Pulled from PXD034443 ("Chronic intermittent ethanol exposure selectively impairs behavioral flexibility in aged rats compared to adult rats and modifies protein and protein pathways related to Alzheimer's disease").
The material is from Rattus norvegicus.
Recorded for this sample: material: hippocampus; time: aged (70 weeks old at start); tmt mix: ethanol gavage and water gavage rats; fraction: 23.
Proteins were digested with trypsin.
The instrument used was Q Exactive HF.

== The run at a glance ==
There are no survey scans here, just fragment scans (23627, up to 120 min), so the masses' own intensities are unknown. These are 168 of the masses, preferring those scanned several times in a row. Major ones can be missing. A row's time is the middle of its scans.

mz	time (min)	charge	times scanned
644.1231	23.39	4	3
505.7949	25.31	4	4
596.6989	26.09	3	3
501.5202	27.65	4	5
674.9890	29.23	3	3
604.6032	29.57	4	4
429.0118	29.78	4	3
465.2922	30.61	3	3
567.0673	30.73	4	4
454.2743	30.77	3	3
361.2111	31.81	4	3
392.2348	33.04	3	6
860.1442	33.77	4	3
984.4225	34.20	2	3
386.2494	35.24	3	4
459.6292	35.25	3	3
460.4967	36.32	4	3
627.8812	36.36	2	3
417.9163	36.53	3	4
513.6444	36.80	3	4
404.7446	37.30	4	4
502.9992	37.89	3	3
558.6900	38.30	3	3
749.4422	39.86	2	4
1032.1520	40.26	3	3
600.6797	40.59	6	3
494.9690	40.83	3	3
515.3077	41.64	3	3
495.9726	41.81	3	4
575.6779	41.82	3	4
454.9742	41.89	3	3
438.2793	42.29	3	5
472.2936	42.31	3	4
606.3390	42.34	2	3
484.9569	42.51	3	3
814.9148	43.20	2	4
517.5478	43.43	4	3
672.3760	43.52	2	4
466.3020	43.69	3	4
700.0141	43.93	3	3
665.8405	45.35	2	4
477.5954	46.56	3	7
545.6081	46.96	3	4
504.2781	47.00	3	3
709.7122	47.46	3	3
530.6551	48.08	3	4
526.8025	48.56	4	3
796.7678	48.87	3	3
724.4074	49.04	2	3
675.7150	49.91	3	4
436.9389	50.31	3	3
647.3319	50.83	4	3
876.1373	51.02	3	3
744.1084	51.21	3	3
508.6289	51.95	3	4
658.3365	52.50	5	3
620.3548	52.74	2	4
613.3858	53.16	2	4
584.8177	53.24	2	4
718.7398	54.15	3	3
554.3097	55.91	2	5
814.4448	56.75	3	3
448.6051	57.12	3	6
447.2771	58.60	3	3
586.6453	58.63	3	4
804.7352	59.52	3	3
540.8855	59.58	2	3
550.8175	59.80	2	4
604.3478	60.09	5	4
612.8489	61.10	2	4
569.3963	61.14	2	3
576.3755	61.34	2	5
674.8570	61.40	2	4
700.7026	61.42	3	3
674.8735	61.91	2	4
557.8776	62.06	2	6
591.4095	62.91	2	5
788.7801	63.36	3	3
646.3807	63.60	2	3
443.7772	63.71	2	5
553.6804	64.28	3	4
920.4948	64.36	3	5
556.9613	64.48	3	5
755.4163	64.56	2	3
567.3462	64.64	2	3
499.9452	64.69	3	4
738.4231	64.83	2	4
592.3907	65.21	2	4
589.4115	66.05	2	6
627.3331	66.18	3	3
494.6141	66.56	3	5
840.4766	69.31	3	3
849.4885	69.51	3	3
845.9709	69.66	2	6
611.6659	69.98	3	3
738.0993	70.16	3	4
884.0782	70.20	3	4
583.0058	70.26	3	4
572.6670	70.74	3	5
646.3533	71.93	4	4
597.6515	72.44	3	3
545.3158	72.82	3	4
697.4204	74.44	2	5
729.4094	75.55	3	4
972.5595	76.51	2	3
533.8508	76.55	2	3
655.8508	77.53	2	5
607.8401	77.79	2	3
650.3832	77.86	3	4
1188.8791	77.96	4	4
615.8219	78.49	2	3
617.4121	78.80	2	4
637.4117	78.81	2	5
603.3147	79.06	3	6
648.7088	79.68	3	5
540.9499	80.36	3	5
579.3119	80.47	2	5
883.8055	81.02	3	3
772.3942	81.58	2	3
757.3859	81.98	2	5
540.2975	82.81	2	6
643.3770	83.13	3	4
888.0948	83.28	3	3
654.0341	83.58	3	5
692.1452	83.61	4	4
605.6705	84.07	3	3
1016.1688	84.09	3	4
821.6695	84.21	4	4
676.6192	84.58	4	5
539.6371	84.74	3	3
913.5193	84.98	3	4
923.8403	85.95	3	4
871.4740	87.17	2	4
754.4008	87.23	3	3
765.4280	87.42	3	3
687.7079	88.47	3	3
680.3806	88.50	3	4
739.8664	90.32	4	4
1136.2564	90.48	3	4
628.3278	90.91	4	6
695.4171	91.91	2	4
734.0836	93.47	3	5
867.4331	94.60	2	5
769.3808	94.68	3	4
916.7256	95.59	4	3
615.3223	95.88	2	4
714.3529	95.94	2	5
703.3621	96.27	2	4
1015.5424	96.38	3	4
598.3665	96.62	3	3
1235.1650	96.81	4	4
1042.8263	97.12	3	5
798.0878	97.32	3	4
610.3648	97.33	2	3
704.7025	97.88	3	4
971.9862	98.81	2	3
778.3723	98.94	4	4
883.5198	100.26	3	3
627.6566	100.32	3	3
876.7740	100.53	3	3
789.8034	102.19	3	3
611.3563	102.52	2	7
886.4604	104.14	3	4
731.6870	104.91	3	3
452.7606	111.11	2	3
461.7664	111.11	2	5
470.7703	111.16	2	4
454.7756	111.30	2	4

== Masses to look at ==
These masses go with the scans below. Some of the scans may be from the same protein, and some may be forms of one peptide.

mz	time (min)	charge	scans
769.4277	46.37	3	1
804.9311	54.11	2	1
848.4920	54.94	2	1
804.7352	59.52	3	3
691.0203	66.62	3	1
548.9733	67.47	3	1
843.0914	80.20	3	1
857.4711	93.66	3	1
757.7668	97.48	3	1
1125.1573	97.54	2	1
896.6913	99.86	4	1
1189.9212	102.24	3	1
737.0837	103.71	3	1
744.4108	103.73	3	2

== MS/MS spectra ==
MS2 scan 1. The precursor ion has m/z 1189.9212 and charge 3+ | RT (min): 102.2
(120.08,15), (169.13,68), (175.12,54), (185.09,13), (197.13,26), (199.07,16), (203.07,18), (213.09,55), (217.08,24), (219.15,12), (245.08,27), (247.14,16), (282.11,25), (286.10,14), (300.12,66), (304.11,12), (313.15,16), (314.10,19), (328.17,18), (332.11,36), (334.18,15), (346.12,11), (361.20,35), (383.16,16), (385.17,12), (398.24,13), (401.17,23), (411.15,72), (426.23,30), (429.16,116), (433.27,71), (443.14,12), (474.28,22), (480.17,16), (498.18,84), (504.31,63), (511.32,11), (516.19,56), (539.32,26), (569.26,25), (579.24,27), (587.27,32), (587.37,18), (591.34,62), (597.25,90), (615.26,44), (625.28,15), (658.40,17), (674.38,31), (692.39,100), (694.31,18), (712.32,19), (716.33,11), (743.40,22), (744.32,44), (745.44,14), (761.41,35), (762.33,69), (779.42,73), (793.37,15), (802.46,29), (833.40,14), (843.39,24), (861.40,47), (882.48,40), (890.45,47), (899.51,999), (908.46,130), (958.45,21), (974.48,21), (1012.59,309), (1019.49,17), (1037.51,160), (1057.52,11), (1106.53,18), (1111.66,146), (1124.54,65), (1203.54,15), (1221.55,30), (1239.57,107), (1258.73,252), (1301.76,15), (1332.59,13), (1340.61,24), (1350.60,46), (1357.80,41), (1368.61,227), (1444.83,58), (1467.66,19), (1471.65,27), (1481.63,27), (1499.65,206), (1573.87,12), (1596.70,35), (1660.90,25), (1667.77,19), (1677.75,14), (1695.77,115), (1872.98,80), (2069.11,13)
Identified fragments: {"120.08": "imm F", "169.13": "internal PV-CO", "175.12": "y1", "185.09": "internal PD-CO", "197.13": "internal PV", "199.07": "internal SE-H2O", "203.07": "internal SD", "213.09": "internal PD", "217.08": "internal SE", "219.15": "internal VF-CO", "245.08": "internal DE", "247.14": "internal VF", "282.11": "internal PDS-H2O", "286.10": "internal SES-H2O", "300.12": "internal PDS", "304.11": "internal SES", "313.15": "internal PGSA", "314.10": "internal ESD-H2O", "328.17": "internal MPV", "332.11": "internal ESD", "334.18": "internal SVF", "346.12": "internal SEE", "361.20": "y2", "426.23": "internal PGSAL", "429.16": "internal PDSE", "433.27": "b1", "474.28": "y3", "504.31": "b2", "516.19": "internal PDSES", "539.32": "internal PGSALL", "587.37": "y4", "591.34": "b3", "615.26": "internal PDSESV", "625.28": "internal PVPDSE", "658.40": "y5", "674.38": "b4-H2O", "692.39": "b4", "745.44": "y6", "761.41": "b5-H2O", "779.42": "b5", "802.46": "y7", "882.48": "y8-NH3", "890.45": "b6-H2O", "899.51": "y8", "908.46": "b6", "1012.59": "y9", "1019.49": "b7-H2O", "1037.51": "b7", "1106.53": "b8-H2O", "1111.66": "y10", "1124.54": "b8", "1221.55": "b9-H2O", "1239.57": "b9", "1258.73": "y11", "1340.61": "a10", "1350.60": "b10-H2O", "1357.80": "y12", "1368.61": "b10", "1444.83": "y13", "1471.65": "a11", "1481.63": "b11-H2O", "1499.65": "b11", "1573.87": "y14", "1596.70": "b12", "1660.90": "y15", "1667.77": "a13", "1677.75": "b13-H2O", "1695.77": "b13", "1872.98": "y17", "2069.11": "y19"}
Candidate sequences:
#1 [+304.2071]-QASTSEESDEMPVPDSESVFVIPGSALLWR - 99%
From: Oxysterol-binding protein-related protein 1 (Osbpl1a, Q8K4M9)

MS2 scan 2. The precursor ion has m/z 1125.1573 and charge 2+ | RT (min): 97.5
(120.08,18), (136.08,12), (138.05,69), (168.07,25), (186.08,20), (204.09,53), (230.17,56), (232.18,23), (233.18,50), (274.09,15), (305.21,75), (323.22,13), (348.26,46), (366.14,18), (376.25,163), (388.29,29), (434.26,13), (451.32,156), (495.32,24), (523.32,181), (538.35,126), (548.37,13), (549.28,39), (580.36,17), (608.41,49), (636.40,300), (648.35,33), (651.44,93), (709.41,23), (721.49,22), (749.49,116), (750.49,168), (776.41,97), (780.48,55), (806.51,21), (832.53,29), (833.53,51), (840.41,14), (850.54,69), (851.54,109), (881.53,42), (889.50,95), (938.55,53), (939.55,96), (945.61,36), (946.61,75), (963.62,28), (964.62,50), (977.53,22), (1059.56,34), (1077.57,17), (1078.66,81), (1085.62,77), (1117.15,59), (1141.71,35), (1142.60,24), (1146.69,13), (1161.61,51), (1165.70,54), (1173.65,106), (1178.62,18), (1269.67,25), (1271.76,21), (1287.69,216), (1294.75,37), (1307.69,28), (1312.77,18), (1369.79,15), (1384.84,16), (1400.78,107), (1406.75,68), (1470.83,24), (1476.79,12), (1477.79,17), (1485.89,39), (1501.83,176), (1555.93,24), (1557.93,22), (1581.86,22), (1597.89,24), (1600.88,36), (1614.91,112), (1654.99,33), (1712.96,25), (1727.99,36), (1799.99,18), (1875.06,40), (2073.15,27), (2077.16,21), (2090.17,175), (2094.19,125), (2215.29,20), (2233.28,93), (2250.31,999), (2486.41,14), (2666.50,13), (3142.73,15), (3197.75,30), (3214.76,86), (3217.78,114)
Identified fragments: {"120.08": "imm F", "305.21": "whole tag", "348.26": "a1", "376.25": "b1", "451.32": "y1", "495.32": "a2", "523.32": "b2", "538.35": "y2", "608.41": "a3", "636.40": "b3", "651.44": "y3", "721.49": "a4", "749.49": "b4", "780.48": "y4", "832.53": "b5-H2O", "850.54": "b5", "881.53": "y5", "938.55": "y6", "945.61": "b6-H2O", "963.62": "b6", "1085.62": "y7", "1146.69": "b8-H2O", "1269.67": "y9-NH3"}
Candidate sequences:
#1 [+304.2071]-AFIITINSFGTELSK[+304.2071] - 99%
From: ATPase H+ transporting V0 subunit D1 (Atp6v0d1, F7FFW7)

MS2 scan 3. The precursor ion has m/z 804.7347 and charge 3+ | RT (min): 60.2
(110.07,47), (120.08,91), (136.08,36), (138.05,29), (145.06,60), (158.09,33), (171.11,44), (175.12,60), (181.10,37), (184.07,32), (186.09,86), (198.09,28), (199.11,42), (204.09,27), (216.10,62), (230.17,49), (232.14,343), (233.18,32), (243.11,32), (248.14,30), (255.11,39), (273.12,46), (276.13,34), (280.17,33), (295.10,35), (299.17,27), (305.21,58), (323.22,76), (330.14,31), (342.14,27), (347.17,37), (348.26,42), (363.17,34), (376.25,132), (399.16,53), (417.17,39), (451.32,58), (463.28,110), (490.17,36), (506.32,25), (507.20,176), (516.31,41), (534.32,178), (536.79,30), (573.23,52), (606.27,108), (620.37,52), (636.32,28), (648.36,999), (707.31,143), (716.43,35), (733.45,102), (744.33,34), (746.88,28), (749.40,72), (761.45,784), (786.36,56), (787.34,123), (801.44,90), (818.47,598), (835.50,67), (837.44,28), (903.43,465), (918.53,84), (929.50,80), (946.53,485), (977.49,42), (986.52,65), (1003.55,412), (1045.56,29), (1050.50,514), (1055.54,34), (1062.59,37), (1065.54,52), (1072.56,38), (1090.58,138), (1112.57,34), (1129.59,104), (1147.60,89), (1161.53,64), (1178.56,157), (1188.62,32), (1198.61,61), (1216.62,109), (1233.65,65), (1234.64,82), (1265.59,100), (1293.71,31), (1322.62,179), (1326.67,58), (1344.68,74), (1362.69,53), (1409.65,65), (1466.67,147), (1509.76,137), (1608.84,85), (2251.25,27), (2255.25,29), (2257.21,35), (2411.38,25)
Identified fragments: {"120.08": "imm F", "145.06": "internal GS", "158.09": "y1-NH3", "171.11": "internal LG", "175.12": "y1", "181.10": "internal PT-H2O", "186.09": "internal AN", "198.09": "internal SQ-H2O", "199.11": "internal PT", "216.10": "internal SQ", "232.14": "y2", "243.11": "internal GQG", "248.14": "internal QF-CO", "255.11": "internal SAN-H2O", "273.12": "internal SAN", "276.13": "internal QF", "299.17": "internal ANL", "305.21": "whole tag", "330.14": "y3-NH3", "347.17": "y3", "348.26": "a1", "363.17": "internal SQF", "376.25": "b1", "463.28": "b2", "490.17": "y4-NH3", "506.32": "a3", "507.20": "y4", "516.31": "b3-H2O", "534.32": "b3", "573.23": "internal PTVC[+57.0215]N[+0.9840]", "606.27": "y5", "620.37": "a4", "648.36": "b4", "707.31": "y6", "733.45": "a5", "761.45": "b5", "786.36": "y7-H2O", "787.34": "y7-NH3", "801.44": "b6-NH3", "818.47": "b6", "903.43": "y8", "918.53": "a7", "929.50": "b7-NH3", "946.53": "b7", "986.52": "b8-NH3", "1003.55": "b8", "1050.50": "y9", "1062.59": "a9", "1072.56": "b9-H2O", "1090.58": "b9", "1129.59": "b10-H2O", "1147.60": "b10", "1161.53": "y10-NH3", "1178.56": "y10", "1216.62": "b11-H2O", "1234.64": "b11", "1265.59": "y11", "1322.62": "y12", "1344.68": "b12-H2O", "1362.69": "b12", "1409.65": "y13", "1466.67": "y14", "1509.76": "b13", "1608.84": "b14"}
Candidate sequences:
#1 [+304.2071]-ASANLGQGSGSQFVPTVC[+57.0215]N[+0.9840]GR - 98%
From: Metabotropic glutamate receptor 2 (Grm2, P31421)

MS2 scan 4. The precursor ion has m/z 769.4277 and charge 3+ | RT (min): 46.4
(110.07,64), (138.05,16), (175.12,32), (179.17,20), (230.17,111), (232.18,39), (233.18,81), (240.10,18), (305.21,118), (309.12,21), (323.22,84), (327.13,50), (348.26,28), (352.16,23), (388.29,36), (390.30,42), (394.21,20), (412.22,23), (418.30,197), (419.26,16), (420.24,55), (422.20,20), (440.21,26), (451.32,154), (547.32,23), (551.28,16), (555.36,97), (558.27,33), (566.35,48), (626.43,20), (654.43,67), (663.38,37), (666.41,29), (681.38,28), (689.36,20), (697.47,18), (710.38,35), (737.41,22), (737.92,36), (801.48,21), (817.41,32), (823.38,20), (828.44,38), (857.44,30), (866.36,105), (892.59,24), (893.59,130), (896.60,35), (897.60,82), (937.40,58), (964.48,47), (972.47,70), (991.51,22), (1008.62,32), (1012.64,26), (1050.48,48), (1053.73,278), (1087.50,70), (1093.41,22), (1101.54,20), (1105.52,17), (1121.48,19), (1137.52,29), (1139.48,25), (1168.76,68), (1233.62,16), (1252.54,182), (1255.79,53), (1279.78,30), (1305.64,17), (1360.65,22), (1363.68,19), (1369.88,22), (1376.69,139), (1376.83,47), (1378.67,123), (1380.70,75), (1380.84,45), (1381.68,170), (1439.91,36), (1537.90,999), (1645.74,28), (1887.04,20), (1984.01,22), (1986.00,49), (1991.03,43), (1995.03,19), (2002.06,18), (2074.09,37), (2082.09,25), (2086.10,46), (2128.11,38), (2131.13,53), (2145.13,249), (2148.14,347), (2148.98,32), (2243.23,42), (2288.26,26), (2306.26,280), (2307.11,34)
Identified fragments: {"305.21": "whole tag", "420.24": "b1", "451.32": "y1", "866.36": "b6", "937.40": "b7", "1050.48": "b8", "1053.73": "y4", "1137.52": "b9", "1168.76": "y5", "1252.54": "b10", "1255.79": "y6", "1439.91": "y8", "1537.90": "y9-NH3"}
Candidate sequences:
#1 [+304.2071]-DC[+57.0215]GGGDALSN[+0.9840]GIK[+304.2071]K[+304.2071] isolated at M+1 - 70%
From: Oxysterol-binding protein-related protein 1 (Osbpl1a, Q8K4M9), if the peptide is right

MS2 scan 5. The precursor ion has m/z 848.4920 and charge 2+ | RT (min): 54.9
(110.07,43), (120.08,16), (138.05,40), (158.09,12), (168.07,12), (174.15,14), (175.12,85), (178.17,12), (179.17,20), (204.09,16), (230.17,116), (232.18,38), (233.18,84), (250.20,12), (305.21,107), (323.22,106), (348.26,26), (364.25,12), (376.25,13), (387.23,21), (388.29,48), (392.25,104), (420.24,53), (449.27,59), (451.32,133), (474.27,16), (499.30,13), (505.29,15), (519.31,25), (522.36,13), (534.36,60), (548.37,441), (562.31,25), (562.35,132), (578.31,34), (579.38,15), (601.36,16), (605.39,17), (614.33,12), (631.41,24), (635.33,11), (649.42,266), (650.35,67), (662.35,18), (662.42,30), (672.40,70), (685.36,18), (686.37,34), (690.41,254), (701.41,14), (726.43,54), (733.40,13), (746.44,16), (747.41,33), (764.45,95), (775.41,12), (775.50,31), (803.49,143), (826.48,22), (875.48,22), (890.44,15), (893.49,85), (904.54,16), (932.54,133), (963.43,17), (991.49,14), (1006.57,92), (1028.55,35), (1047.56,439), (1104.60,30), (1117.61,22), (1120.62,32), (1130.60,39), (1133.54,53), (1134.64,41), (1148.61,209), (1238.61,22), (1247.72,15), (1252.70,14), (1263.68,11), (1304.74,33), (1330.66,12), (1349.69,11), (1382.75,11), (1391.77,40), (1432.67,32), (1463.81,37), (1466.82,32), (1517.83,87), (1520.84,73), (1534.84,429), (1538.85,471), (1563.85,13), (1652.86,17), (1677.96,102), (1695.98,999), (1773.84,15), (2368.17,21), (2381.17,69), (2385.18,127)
Identified fragments: {"305.21": "whole tag", "364.25": "a1", "392.25": "b1", "449.27": "b2", "451.32": "y1", "534.36": "a3", "548.37": "y2", "562.35": "b3", "631.41": "y3-H2O", "649.42": "y3", "662.42": "a4", "672.40": "b4-H2O", "690.41": "b4", "746.44": "y4-H2O", "764.45": "y4", "775.50": "a5", "803.49": "b5", "875.48": "y5-H2O", "893.49": "y5", "904.54": "a6", "932.54": "b6", "1006.57": "y6", "1047.56": "b7", "1117.61": "y7-NH3", "1120.62": "a8", "1130.60": "b8-H2O", "1134.64": "y7", "1148.61": "b8", "1247.72": "y8", "1304.74": "y9", "1695.98": "parent"}
Candidate sequences:
#1 [+304.2071]-SGLQLEDTPK[+304.2071] - 99%
From: 5-oxoprolinase (Oplah, P97608)

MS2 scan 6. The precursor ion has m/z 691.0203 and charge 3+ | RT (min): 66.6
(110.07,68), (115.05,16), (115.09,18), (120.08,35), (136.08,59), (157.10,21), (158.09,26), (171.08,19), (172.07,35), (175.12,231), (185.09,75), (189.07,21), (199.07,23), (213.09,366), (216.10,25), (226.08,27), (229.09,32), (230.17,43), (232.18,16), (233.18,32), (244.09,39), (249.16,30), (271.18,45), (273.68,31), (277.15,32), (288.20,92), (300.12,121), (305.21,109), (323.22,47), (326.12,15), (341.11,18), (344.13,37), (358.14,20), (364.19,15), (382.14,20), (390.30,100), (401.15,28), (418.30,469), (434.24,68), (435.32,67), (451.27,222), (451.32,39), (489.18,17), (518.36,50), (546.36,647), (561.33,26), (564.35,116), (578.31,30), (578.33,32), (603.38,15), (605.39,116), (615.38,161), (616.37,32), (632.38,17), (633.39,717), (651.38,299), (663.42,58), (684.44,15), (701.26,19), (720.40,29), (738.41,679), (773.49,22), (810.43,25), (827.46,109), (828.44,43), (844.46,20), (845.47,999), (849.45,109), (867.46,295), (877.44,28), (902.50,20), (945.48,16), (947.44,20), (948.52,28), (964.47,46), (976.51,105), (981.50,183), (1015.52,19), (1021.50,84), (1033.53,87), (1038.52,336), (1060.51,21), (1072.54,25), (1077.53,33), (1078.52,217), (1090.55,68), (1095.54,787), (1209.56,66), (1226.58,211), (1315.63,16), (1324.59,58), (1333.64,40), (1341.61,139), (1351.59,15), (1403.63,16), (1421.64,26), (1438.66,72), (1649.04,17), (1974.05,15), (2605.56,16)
Identified fragments: {"115.05": "internal GG", "136.08": "imm Y", "157.10": "internal SP-CO", "158.09": "y1-NH3", "172.07": "internal GN", "175.12": "y1", "185.09": "internal SP", "189.07": "internal MG", "213.09": "internal PD", "216.10": "internal QS", "226.08": "internal NE-H2O", "229.09": "internal GGN", "244.09": "internal NE", "249.16": "internal IY-CO", "271.18": "y2-NH3", "277.15": "internal IY", "288.20": "y2", "300.12": "internal SPD", "305.21": "whole tag", "344.13": "internal PDM", "358.14": "internal GGNE", "364.19": "internal SIY", "390.30": "a1", "401.15": "internal PDMG", "418.30": "b1", "451.27": "y3", "518.36": "a2", "546.36": "b2", "564.35": "y4", "605.39": "a3", "615.38": "b3-H2O", "616.37": "b3-NH3", "633.39": "b3", "651.38": "y5", "720.40": "y6-H2O", "738.41": "y6", "827.46": "b5-H2O", "828.44": "b5-NH3", "845.47": "b5", "849.45": "y7-H2O", "867.46": "y7", "948.52": "a6", "964.47": "y8-NH3", "976.51": "b6", "981.50": "y8", "1015.52": "b7-H2O", "1021.50": "y9-NH3", "1033.53": "b7", "1038.52": "y9", "1072.54": "b8-H2O", "1077.53": "y10-H2O", "1078.52": "y10-NH3", "1090.55": "b8", "1095.54": "y10", "1209.56": "y11-NH3", "1226.58": "y11", "1315.63": "b10-H2O", "1324.59": "y12-NH3", "1333.64": "b10", "1341.61": "y12", "1421.64": "y13-NH3", "1438.66": "y13"}
Candidate sequences:
#1 [+304.2071]-LQSPDMGGNESSIYLR - 99%
From: Isoform PACAP-R of Pituitary adenylate cyclase-activating polypeptide type I receptor (Adcyap1r1, P32215-5) (or a close relative)

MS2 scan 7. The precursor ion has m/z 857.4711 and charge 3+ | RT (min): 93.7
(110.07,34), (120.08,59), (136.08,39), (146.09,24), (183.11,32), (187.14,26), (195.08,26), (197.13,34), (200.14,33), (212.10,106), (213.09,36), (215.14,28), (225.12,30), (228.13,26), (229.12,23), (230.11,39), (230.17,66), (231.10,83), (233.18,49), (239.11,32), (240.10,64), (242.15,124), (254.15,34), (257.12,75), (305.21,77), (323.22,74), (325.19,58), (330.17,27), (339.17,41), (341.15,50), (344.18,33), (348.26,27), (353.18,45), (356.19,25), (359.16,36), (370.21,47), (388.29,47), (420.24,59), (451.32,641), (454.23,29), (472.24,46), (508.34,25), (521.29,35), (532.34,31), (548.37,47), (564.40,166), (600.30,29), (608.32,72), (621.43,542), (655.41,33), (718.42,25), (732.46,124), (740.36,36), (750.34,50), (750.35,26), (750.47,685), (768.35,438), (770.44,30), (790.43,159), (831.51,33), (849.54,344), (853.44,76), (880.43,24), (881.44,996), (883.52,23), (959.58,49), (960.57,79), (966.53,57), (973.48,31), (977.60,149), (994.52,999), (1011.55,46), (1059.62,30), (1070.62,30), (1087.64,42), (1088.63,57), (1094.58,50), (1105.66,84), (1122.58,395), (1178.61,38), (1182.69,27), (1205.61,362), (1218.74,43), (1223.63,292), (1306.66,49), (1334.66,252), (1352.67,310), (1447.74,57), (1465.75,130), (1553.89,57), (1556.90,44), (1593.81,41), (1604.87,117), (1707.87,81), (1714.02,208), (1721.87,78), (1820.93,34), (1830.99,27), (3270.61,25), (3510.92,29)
Identified fragments: {"200.14": "internal QV-CO", "212.10": "internal QT-H2O", "213.09": "internal TE-H2O", "228.13": "internal QV", "229.12": "internal VE", "230.11": "internal QT", "231.10": "internal TE", "242.15": "internal LQ", "257.12": "internal QQ", "305.21": "whole tag", "341.15": "internal QTE-H2O", "344.18": "internal TEL", "356.19": "internal QQV", "359.16": "internal QTE", "370.21": "internal LQQ", "420.24": "b1", "451.32": "y1", "472.24": "internal LQTE", "521.29": "b2", "564.40": "y2", "608.32": "b3", "621.43": "y3", "732.46": "y4-H2O", "740.36": "a4", "750.34": "b4-H2O", "750.47": "y4", "768.35": "b4", "849.54": "y5", "853.44": "a5", "881.44": "b5", "959.58": "y6-H2O", "960.57": "y6-NH3", "966.53": "a6", "977.60": "y6", "994.52": "b6", "1087.64": "y7-H2O", "1088.63": "y7-NH3", "1094.58": "a7", "1105.66": "y7", "1122.58": "b7", "1205.61": "b8-H2O", "1218.74": "y8", "1223.63": "b8", "1334.66": "b9-H2O", "1352.67": "b9", "1447.74": "b10-H2O", "1465.75": "b10", "1593.81": "b11", "1721.87": "b12", "1820.93": "b13"}
Candidate sequences:
#1 [+304.2071]-DTSC[+57.0215]LLQTELQQVEGLK[+304.2071] - 99%
From: RUN and FYVE domain-containing protein 1 (Rufy1, F1LR42)

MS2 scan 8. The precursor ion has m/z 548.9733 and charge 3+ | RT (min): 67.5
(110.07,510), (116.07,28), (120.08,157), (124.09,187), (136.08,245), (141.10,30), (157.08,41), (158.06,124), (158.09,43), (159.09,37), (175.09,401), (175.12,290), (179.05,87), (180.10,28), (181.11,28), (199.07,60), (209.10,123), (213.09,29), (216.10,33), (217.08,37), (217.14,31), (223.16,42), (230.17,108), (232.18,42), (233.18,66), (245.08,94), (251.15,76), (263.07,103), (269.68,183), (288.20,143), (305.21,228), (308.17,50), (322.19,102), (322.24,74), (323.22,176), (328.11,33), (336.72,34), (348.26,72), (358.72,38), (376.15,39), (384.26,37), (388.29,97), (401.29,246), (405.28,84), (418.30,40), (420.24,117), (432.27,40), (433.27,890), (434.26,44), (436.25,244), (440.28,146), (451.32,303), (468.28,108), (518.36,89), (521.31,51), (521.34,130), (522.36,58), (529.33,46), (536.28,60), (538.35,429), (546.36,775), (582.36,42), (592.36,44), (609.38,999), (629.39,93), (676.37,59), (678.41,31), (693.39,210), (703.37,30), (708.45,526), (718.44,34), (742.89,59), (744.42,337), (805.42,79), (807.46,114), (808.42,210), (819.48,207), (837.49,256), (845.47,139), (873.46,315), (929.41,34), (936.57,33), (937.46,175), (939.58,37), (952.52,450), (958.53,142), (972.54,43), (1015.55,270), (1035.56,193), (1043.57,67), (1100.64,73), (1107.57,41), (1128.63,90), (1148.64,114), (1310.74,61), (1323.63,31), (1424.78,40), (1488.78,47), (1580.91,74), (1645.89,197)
Identified fragments: {"110.07": "imm H", "158.09": "y1-NH3", "175.12": "y1", "181.11": "internal AH-CO", "209.10": "internal AH", "217.08": "internal DE-CO", "223.16": "internal HL-CO", "245.08": "internal DE", "251.15": "internal HL", "263.07": "internal M[+15.9949]D", "269.68": "y4++", "288.20": "y2", "305.21": "whole tag", "308.17": "internal VAH", "322.19": "internal AHL", "376.15": "internal LM[+15.9949]D", "384.26": "y3-NH3", "401.29": "y3", "405.28": "a1", "433.27": "b1", "518.36": "a2", "521.31": "y4-NH3", "529.33": "b2-NH3", "538.35": "y4", "546.36": "b2", "592.36": "y5-NH3", "609.38": "y5", "629.39": "b3-CH4SO", "693.39": "b3", "708.45": "y6", "744.42": "b4-CH4SO", "808.42": "b4", "819.48": "y7-H2O", "837.49": "y7", "873.46": "b5-CH4SO", "937.46": "b5", "952.52": "y8", "972.54": "b6-CH4SO", "1035.56": "y9-CH4SO", "1043.57": "b7-CH4SO", "1107.57": "b7", "1148.64": "y10-CH4SO"}
Candidate sequences:
#1 [+304.2071]-QLM[+15.9949]DEVAHLLR - 99%
From: Receptor-type tyrosine-protein phosphatase N2 (Ptprn2, Q63475)

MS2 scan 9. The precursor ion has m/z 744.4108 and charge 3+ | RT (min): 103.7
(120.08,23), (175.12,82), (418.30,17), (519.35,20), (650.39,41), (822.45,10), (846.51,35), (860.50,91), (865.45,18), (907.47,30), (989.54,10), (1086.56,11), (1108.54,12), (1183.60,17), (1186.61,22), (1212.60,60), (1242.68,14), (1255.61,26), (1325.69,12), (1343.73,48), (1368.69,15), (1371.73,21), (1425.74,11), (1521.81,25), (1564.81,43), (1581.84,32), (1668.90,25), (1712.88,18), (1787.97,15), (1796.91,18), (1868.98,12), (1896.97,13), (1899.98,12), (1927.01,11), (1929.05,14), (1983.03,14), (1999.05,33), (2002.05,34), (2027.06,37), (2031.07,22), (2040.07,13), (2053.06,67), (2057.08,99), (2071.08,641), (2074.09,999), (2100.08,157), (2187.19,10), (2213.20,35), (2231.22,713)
Identified fragments: no ion series assigned
Candidate sequences: unidentified

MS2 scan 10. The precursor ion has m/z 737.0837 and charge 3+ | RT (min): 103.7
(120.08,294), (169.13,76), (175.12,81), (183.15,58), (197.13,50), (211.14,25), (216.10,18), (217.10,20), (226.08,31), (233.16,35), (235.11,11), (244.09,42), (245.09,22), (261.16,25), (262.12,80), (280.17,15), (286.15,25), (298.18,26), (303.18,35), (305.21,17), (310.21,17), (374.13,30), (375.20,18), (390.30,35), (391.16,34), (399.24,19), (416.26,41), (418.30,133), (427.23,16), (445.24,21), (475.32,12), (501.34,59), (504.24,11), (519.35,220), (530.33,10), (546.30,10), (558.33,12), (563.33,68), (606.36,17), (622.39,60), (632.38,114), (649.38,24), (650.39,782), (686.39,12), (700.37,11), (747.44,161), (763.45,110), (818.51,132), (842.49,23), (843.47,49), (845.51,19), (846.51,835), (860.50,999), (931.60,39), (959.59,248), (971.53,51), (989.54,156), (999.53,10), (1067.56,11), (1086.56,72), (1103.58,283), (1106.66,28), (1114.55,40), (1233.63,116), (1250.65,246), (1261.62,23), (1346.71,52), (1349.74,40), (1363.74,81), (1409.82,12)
Identified fragments: {"120.08": "imm F", "169.13": "internal PV-CO", "175.12": "y1", "183.15": "internal PL-CO", "197.13": "internal PV", "211.14": "internal PL", "216.10": "internal NE-CO", "217.10": "internal SF-H2O", "226.08": "internal NE-H2O", "233.16": "internal IF-CO", "235.11": "internal SF", "244.09": "internal NE", "261.16": "internal IF", "262.12": "internal FN", "280.17": "internal PLS-H2O", "286.15": "y2-NH3", "298.18": "internal PLS", "303.18": "y2", "305.21": "whole tag", "310.21": "internal PVI", "375.20": "internal IFN", "390.30": "a1", "391.16": "internal FNE", "399.24": "y3-NH3", "416.26": "y3", "418.30": "b1", "445.24": "internal PLSF", "501.34": "b2-H2O", "504.24": "internal IFNE", "519.35": "b2", "546.30": "y4-NH3", "558.33": "internal PLSFL", "563.33": "y4", "622.39": "a3", "632.38": "b3-H2O", "650.39": "b3", "686.39": "internal PLSFLQ", "700.37": "internal PVIFNE", "747.44": "b4", "763.45": "y6", "818.51": "a5", "842.49": "y7-H2O", "843.47": "y7-NH3", "846.51": "b5", "860.50": "y7", "931.60": "a6", "959.59": "b6", "971.53": "y8-H2O", "989.54": "y8", "1086.56": "y9-NH3", "1103.58": "y9", "1106.66": "b7", "1233.63": "y10-NH3", "1250.65": "y10", "1346.71": "y11-NH3", "1349.74": "b9", "1363.74": "y11"}
Candidate sequences:
#1 [+304.2071]-ITMPVIFNEPLSFLQR - 99%
From: Oxysterol-binding protein-related protein 1 (Osbpl1a, Q8K4M9)

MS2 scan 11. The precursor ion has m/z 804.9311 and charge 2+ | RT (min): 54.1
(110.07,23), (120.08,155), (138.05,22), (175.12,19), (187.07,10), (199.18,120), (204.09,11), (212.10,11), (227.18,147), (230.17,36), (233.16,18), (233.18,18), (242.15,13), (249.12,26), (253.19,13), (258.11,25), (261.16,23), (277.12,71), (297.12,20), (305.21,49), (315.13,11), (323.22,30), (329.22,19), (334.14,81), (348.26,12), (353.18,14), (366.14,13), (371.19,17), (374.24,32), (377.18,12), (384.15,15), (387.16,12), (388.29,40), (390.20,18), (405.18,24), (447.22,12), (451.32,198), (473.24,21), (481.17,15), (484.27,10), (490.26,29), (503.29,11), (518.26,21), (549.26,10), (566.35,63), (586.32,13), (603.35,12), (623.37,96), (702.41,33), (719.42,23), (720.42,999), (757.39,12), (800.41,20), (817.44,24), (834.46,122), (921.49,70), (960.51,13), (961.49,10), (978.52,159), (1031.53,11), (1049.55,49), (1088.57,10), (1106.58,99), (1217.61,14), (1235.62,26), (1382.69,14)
Identified fragments: {"120.08": "imm F", "187.07": "internal EG", "199.18": "a2", "212.10": "internal NP", "227.18": "b2", "233.16": "internal LF-CO", "249.12": "internal FE-CO", "261.16": "internal LF", "277.12": "internal FE", "305.21": "whole tag", "315.13": "internal EGAG", "334.14": "internal FEG", "374.24": "b3", "384.15": "internal NPGD", "390.20": "internal LFE", "405.18": "internal FEGA", "447.22": "internal LFEG", "451.32": "y1", "503.29": "b4", "566.35": "y2", "623.37": "y3", "702.41": "y4-H2O", "720.42": "y4", "757.39": "b8-H2O", "817.44": "y5-NH3", "834.46": "y5", "921.49": "y6", "960.51": "y7-H2O", "961.49": "y7-NH3", "978.52": "y7", "1049.55": "y8", "1088.57": "y9-H2O", "1106.58": "y9", "1217.61": "y10-H2O", "1235.62": "y10", "1382.69": "y11"}
Candidate sequences:
#1 LLFEGAGSNPGDK[+304.2071] - 99%
From: ATPase H+ transporting V0 subunit D1 (Atp6v0d1, F7FFW7)

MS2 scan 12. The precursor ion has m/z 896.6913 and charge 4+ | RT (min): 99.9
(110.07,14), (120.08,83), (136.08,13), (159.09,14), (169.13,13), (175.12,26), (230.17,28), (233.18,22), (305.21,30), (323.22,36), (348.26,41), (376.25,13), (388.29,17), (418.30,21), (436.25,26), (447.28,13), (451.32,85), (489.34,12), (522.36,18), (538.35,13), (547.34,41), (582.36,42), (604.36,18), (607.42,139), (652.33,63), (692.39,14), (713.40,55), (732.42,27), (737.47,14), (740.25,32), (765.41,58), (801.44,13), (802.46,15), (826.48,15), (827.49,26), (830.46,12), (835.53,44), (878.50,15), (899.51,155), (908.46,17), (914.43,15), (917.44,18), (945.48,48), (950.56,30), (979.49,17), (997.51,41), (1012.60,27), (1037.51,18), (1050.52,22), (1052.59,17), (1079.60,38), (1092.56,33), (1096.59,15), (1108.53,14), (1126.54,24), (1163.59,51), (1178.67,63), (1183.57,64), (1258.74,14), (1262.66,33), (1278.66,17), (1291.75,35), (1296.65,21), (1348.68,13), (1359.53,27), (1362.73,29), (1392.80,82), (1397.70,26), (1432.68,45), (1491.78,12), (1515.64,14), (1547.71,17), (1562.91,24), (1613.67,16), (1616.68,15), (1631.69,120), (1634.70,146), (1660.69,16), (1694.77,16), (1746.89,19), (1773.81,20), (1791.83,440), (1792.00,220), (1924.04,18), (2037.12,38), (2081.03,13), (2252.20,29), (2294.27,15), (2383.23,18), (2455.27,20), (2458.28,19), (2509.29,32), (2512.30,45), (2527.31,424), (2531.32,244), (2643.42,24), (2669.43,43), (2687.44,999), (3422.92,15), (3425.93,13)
Compared with scan 1, the neutral mass is about 15.99 Da heavier. The peaks in common include that scan's b4, b6, b7, y1, y7, y8 and y9. Moved by the same mass: scan 1's b11 to 1515.64.
Identified fragments: {"120.08": "imm F", "159.09": "imm W", "175.12": "y1", "305.21": "whole tag", "692.39": "b4", "802.46": "y7", "899.51": "y8", "908.46": "b6", "1012.60": "y9", "1037.51": "b7", "1515.64": "b11"}
Candidate sequences:
#1 [+304.2071]-QASTSEESDEM[+15.9949]PVPDSESVFVIPGSALLWR - 90%
From: Oxysterol-binding protein-related protein 1 (Osbpl1a, Q8K4M9)

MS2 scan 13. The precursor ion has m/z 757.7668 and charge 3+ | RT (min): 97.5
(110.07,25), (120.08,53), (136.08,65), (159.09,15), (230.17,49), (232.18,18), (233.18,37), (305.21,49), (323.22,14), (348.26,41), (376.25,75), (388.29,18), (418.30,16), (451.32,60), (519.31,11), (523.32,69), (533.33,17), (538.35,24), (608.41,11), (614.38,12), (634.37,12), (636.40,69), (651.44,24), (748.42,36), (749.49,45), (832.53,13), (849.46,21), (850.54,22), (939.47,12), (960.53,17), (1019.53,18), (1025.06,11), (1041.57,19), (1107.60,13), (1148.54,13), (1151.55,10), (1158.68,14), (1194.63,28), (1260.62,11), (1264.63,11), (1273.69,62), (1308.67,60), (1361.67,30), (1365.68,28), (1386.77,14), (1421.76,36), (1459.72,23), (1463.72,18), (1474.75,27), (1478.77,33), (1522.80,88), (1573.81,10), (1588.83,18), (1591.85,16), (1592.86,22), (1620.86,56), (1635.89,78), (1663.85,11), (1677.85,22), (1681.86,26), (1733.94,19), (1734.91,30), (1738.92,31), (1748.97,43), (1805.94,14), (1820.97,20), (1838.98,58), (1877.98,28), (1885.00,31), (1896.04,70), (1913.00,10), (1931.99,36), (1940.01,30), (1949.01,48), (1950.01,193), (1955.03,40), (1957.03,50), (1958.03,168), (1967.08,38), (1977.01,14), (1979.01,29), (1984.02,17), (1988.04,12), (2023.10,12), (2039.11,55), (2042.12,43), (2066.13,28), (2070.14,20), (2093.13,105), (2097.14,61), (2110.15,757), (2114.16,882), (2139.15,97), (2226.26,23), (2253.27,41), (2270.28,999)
Compared with scan 2, this peptide measures about 21.98 Da heavier. The peaks in common include that scan's b1, b2, b3, b4, b5, y1, y2 and y3. Moved by the same mass: scan 2's y6 to 960.53, y7 to 1107.60.
Identified fragments: {"120.08": "imm F", "305.21": "whole tag", "348.26": "a1", "376.25": "b1", "451.32": "y1", "523.32": "b2", "538.35": "y2", "608.41": "a3", "636.40": "b3", "651.44": "y3", "749.49": "b4", "832.53": "b5-H2O", "850.54": "b5", "960.53": "y6", "1107.60": "y7", "1194.63": "y8", "1308.67": "y9", "1421.76": "y10", "1522.80": "y11", "1592.86": "a12", "1620.86": "b12", "1635.89": "y12", "1733.94": "b13", "1748.97": "y13", "1820.97": "b14", "1896.04": "y14"}
Candidate sequences:
#1 [+304.2071]-AFIITINSFGTELSK[+304.2071] and a sodium ion in place of a proton (+21.982 Da), position not fixed by the fragments - 90%
From: ATPase H+ transporting V0 subunit D1 (Atp6v0d1, F7FFW7)

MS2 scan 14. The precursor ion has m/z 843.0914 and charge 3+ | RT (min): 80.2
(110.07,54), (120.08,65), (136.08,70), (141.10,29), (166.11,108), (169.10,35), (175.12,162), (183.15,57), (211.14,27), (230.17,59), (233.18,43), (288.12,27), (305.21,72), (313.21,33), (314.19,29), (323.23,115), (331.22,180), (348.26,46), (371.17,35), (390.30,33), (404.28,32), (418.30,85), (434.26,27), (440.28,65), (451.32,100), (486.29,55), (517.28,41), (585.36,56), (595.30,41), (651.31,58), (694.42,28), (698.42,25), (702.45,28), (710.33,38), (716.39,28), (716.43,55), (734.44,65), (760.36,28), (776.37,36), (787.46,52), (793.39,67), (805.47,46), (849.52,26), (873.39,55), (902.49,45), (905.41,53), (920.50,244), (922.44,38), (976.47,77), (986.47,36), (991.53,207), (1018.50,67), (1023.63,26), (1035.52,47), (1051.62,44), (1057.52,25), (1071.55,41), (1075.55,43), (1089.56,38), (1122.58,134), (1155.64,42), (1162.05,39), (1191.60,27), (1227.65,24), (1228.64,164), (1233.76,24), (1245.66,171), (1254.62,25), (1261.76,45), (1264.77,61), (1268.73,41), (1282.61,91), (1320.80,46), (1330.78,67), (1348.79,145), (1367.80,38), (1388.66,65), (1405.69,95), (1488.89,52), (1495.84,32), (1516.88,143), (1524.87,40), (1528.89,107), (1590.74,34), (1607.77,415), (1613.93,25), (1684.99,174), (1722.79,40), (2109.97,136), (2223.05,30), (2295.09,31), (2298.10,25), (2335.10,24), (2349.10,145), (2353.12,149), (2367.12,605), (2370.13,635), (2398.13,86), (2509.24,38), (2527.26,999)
Identified fragments: {"120.08": "imm F", "166.11": "y2++", "175.12": "y1", "288.12": "internal TAD", "305.21": "whole tag", "313.21": "y2-H2O", "314.19": "y2-NH3", "331.22": "y2", "371.17": "internal C[+57.0215]PI", "390.30": "a1", "418.30": "b1", "517.28": "y4", "716.43": "b5-H2O", "734.44": "b5", "776.37": "y6-NH3", "787.46": "b6-H2O", "793.39": "y6", "805.47": "b6", "902.49": "b7-H2O", "905.41": "y7-NH3", "920.50": "b7", "922.44": "y7", "991.53": "b8", "1018.50": "y8-NH3", "1035.52": "y8", "1122.58": "b9", "1227.65": "y10-H2O", "1228.64": "y10-NH3", "1245.66": "y10", "1254.62": "a10", "1282.61": "b10", "1388.66": "y11-NH3", "1405.69": "y11", "1590.74": "y13-NH3", "1607.77": "y13", "1722.79": "y14", "2109.97": "y19", "2527.26": "parent"}
Candidate sequences:
#1 [+304.2071]-LGGTTADAMC[+57.0215]PILEFEADRR - 99%
From: ATPase H+ transporting V0 subunit D1 (Atp6v0d1, F7FFW7)

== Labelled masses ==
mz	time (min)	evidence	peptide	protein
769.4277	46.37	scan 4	[+304.2071]-DC[+57.0215]GGGDALSN[+0.9840]GIK[+304.2071]K[+304.2071] isolated at M+1 (uncertain)	Osbpl1a, if the peptide is right
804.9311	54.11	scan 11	LLFEGAGSNPGDK[+304.2071]	Atp6v0d1
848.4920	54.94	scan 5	[+304.2071]-SGLQLEDTPK[+304.2071]	Oplah
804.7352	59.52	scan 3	[+304.2071]-ASANLGQGSGSQFVPTVC[+57.0215]N[+0.9840]GR	Grm2
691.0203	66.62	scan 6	[+304.2071]-LQSPDMGGNESSIYLR	Adcyap1r1 (or a close relative)
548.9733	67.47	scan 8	[+304.2071]-QLM[+15.9949]DEVAHLLR	Ptprn2
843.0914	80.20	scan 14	[+304.2071]-LGGTTADAMC[+57.0215]PILEFEADRR	Atp6v0d1
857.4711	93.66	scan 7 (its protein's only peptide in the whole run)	[+304.2071]-DTSC[+57.0215]LLQTELQQVEGLK[+304.2071]	Rufy1 (rests on one peptide)
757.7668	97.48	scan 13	[+304.2071]-AFIITINSFGTELSK[+304.2071], carrying a sodium ion in place of a proton (+21.982 Da) at an undetermined site	Atp6v0d1
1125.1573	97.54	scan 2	[+304.2071]-AFIITINSFGTELSK[+304.2071]	Atp6v0d1
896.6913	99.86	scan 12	[+304.2071]-QASTSEESDEM[+15.9949]PVPDSESVFVIPGSALLWR	Osbpl1a
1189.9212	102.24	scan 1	[+304.2071]-QASTSEESDEMPVPDSESVFVIPGSALLWR	Osbpl1a
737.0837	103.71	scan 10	[+304.2071]-ITMPVIFNEPLSFLQR	Osbpl1a
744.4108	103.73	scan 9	unassigned	-

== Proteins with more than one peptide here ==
- Scans 1, 10 and 12: 2 peptides of Oxysterol-binding protein-related protein 1 (Osbpl1a, Q8K4M9). These scans cover residues 564-579 and 806-835 of its 950 residues. Scan 4 may belong here too.
- Scans 2, 11, 13 and 14: 3 peptides of ATPase H+ transporting V0 subunit D1 (Atp6v0d1, F7FFW7). These scans cover residues 262-296 and 338-350 of its 413 residues.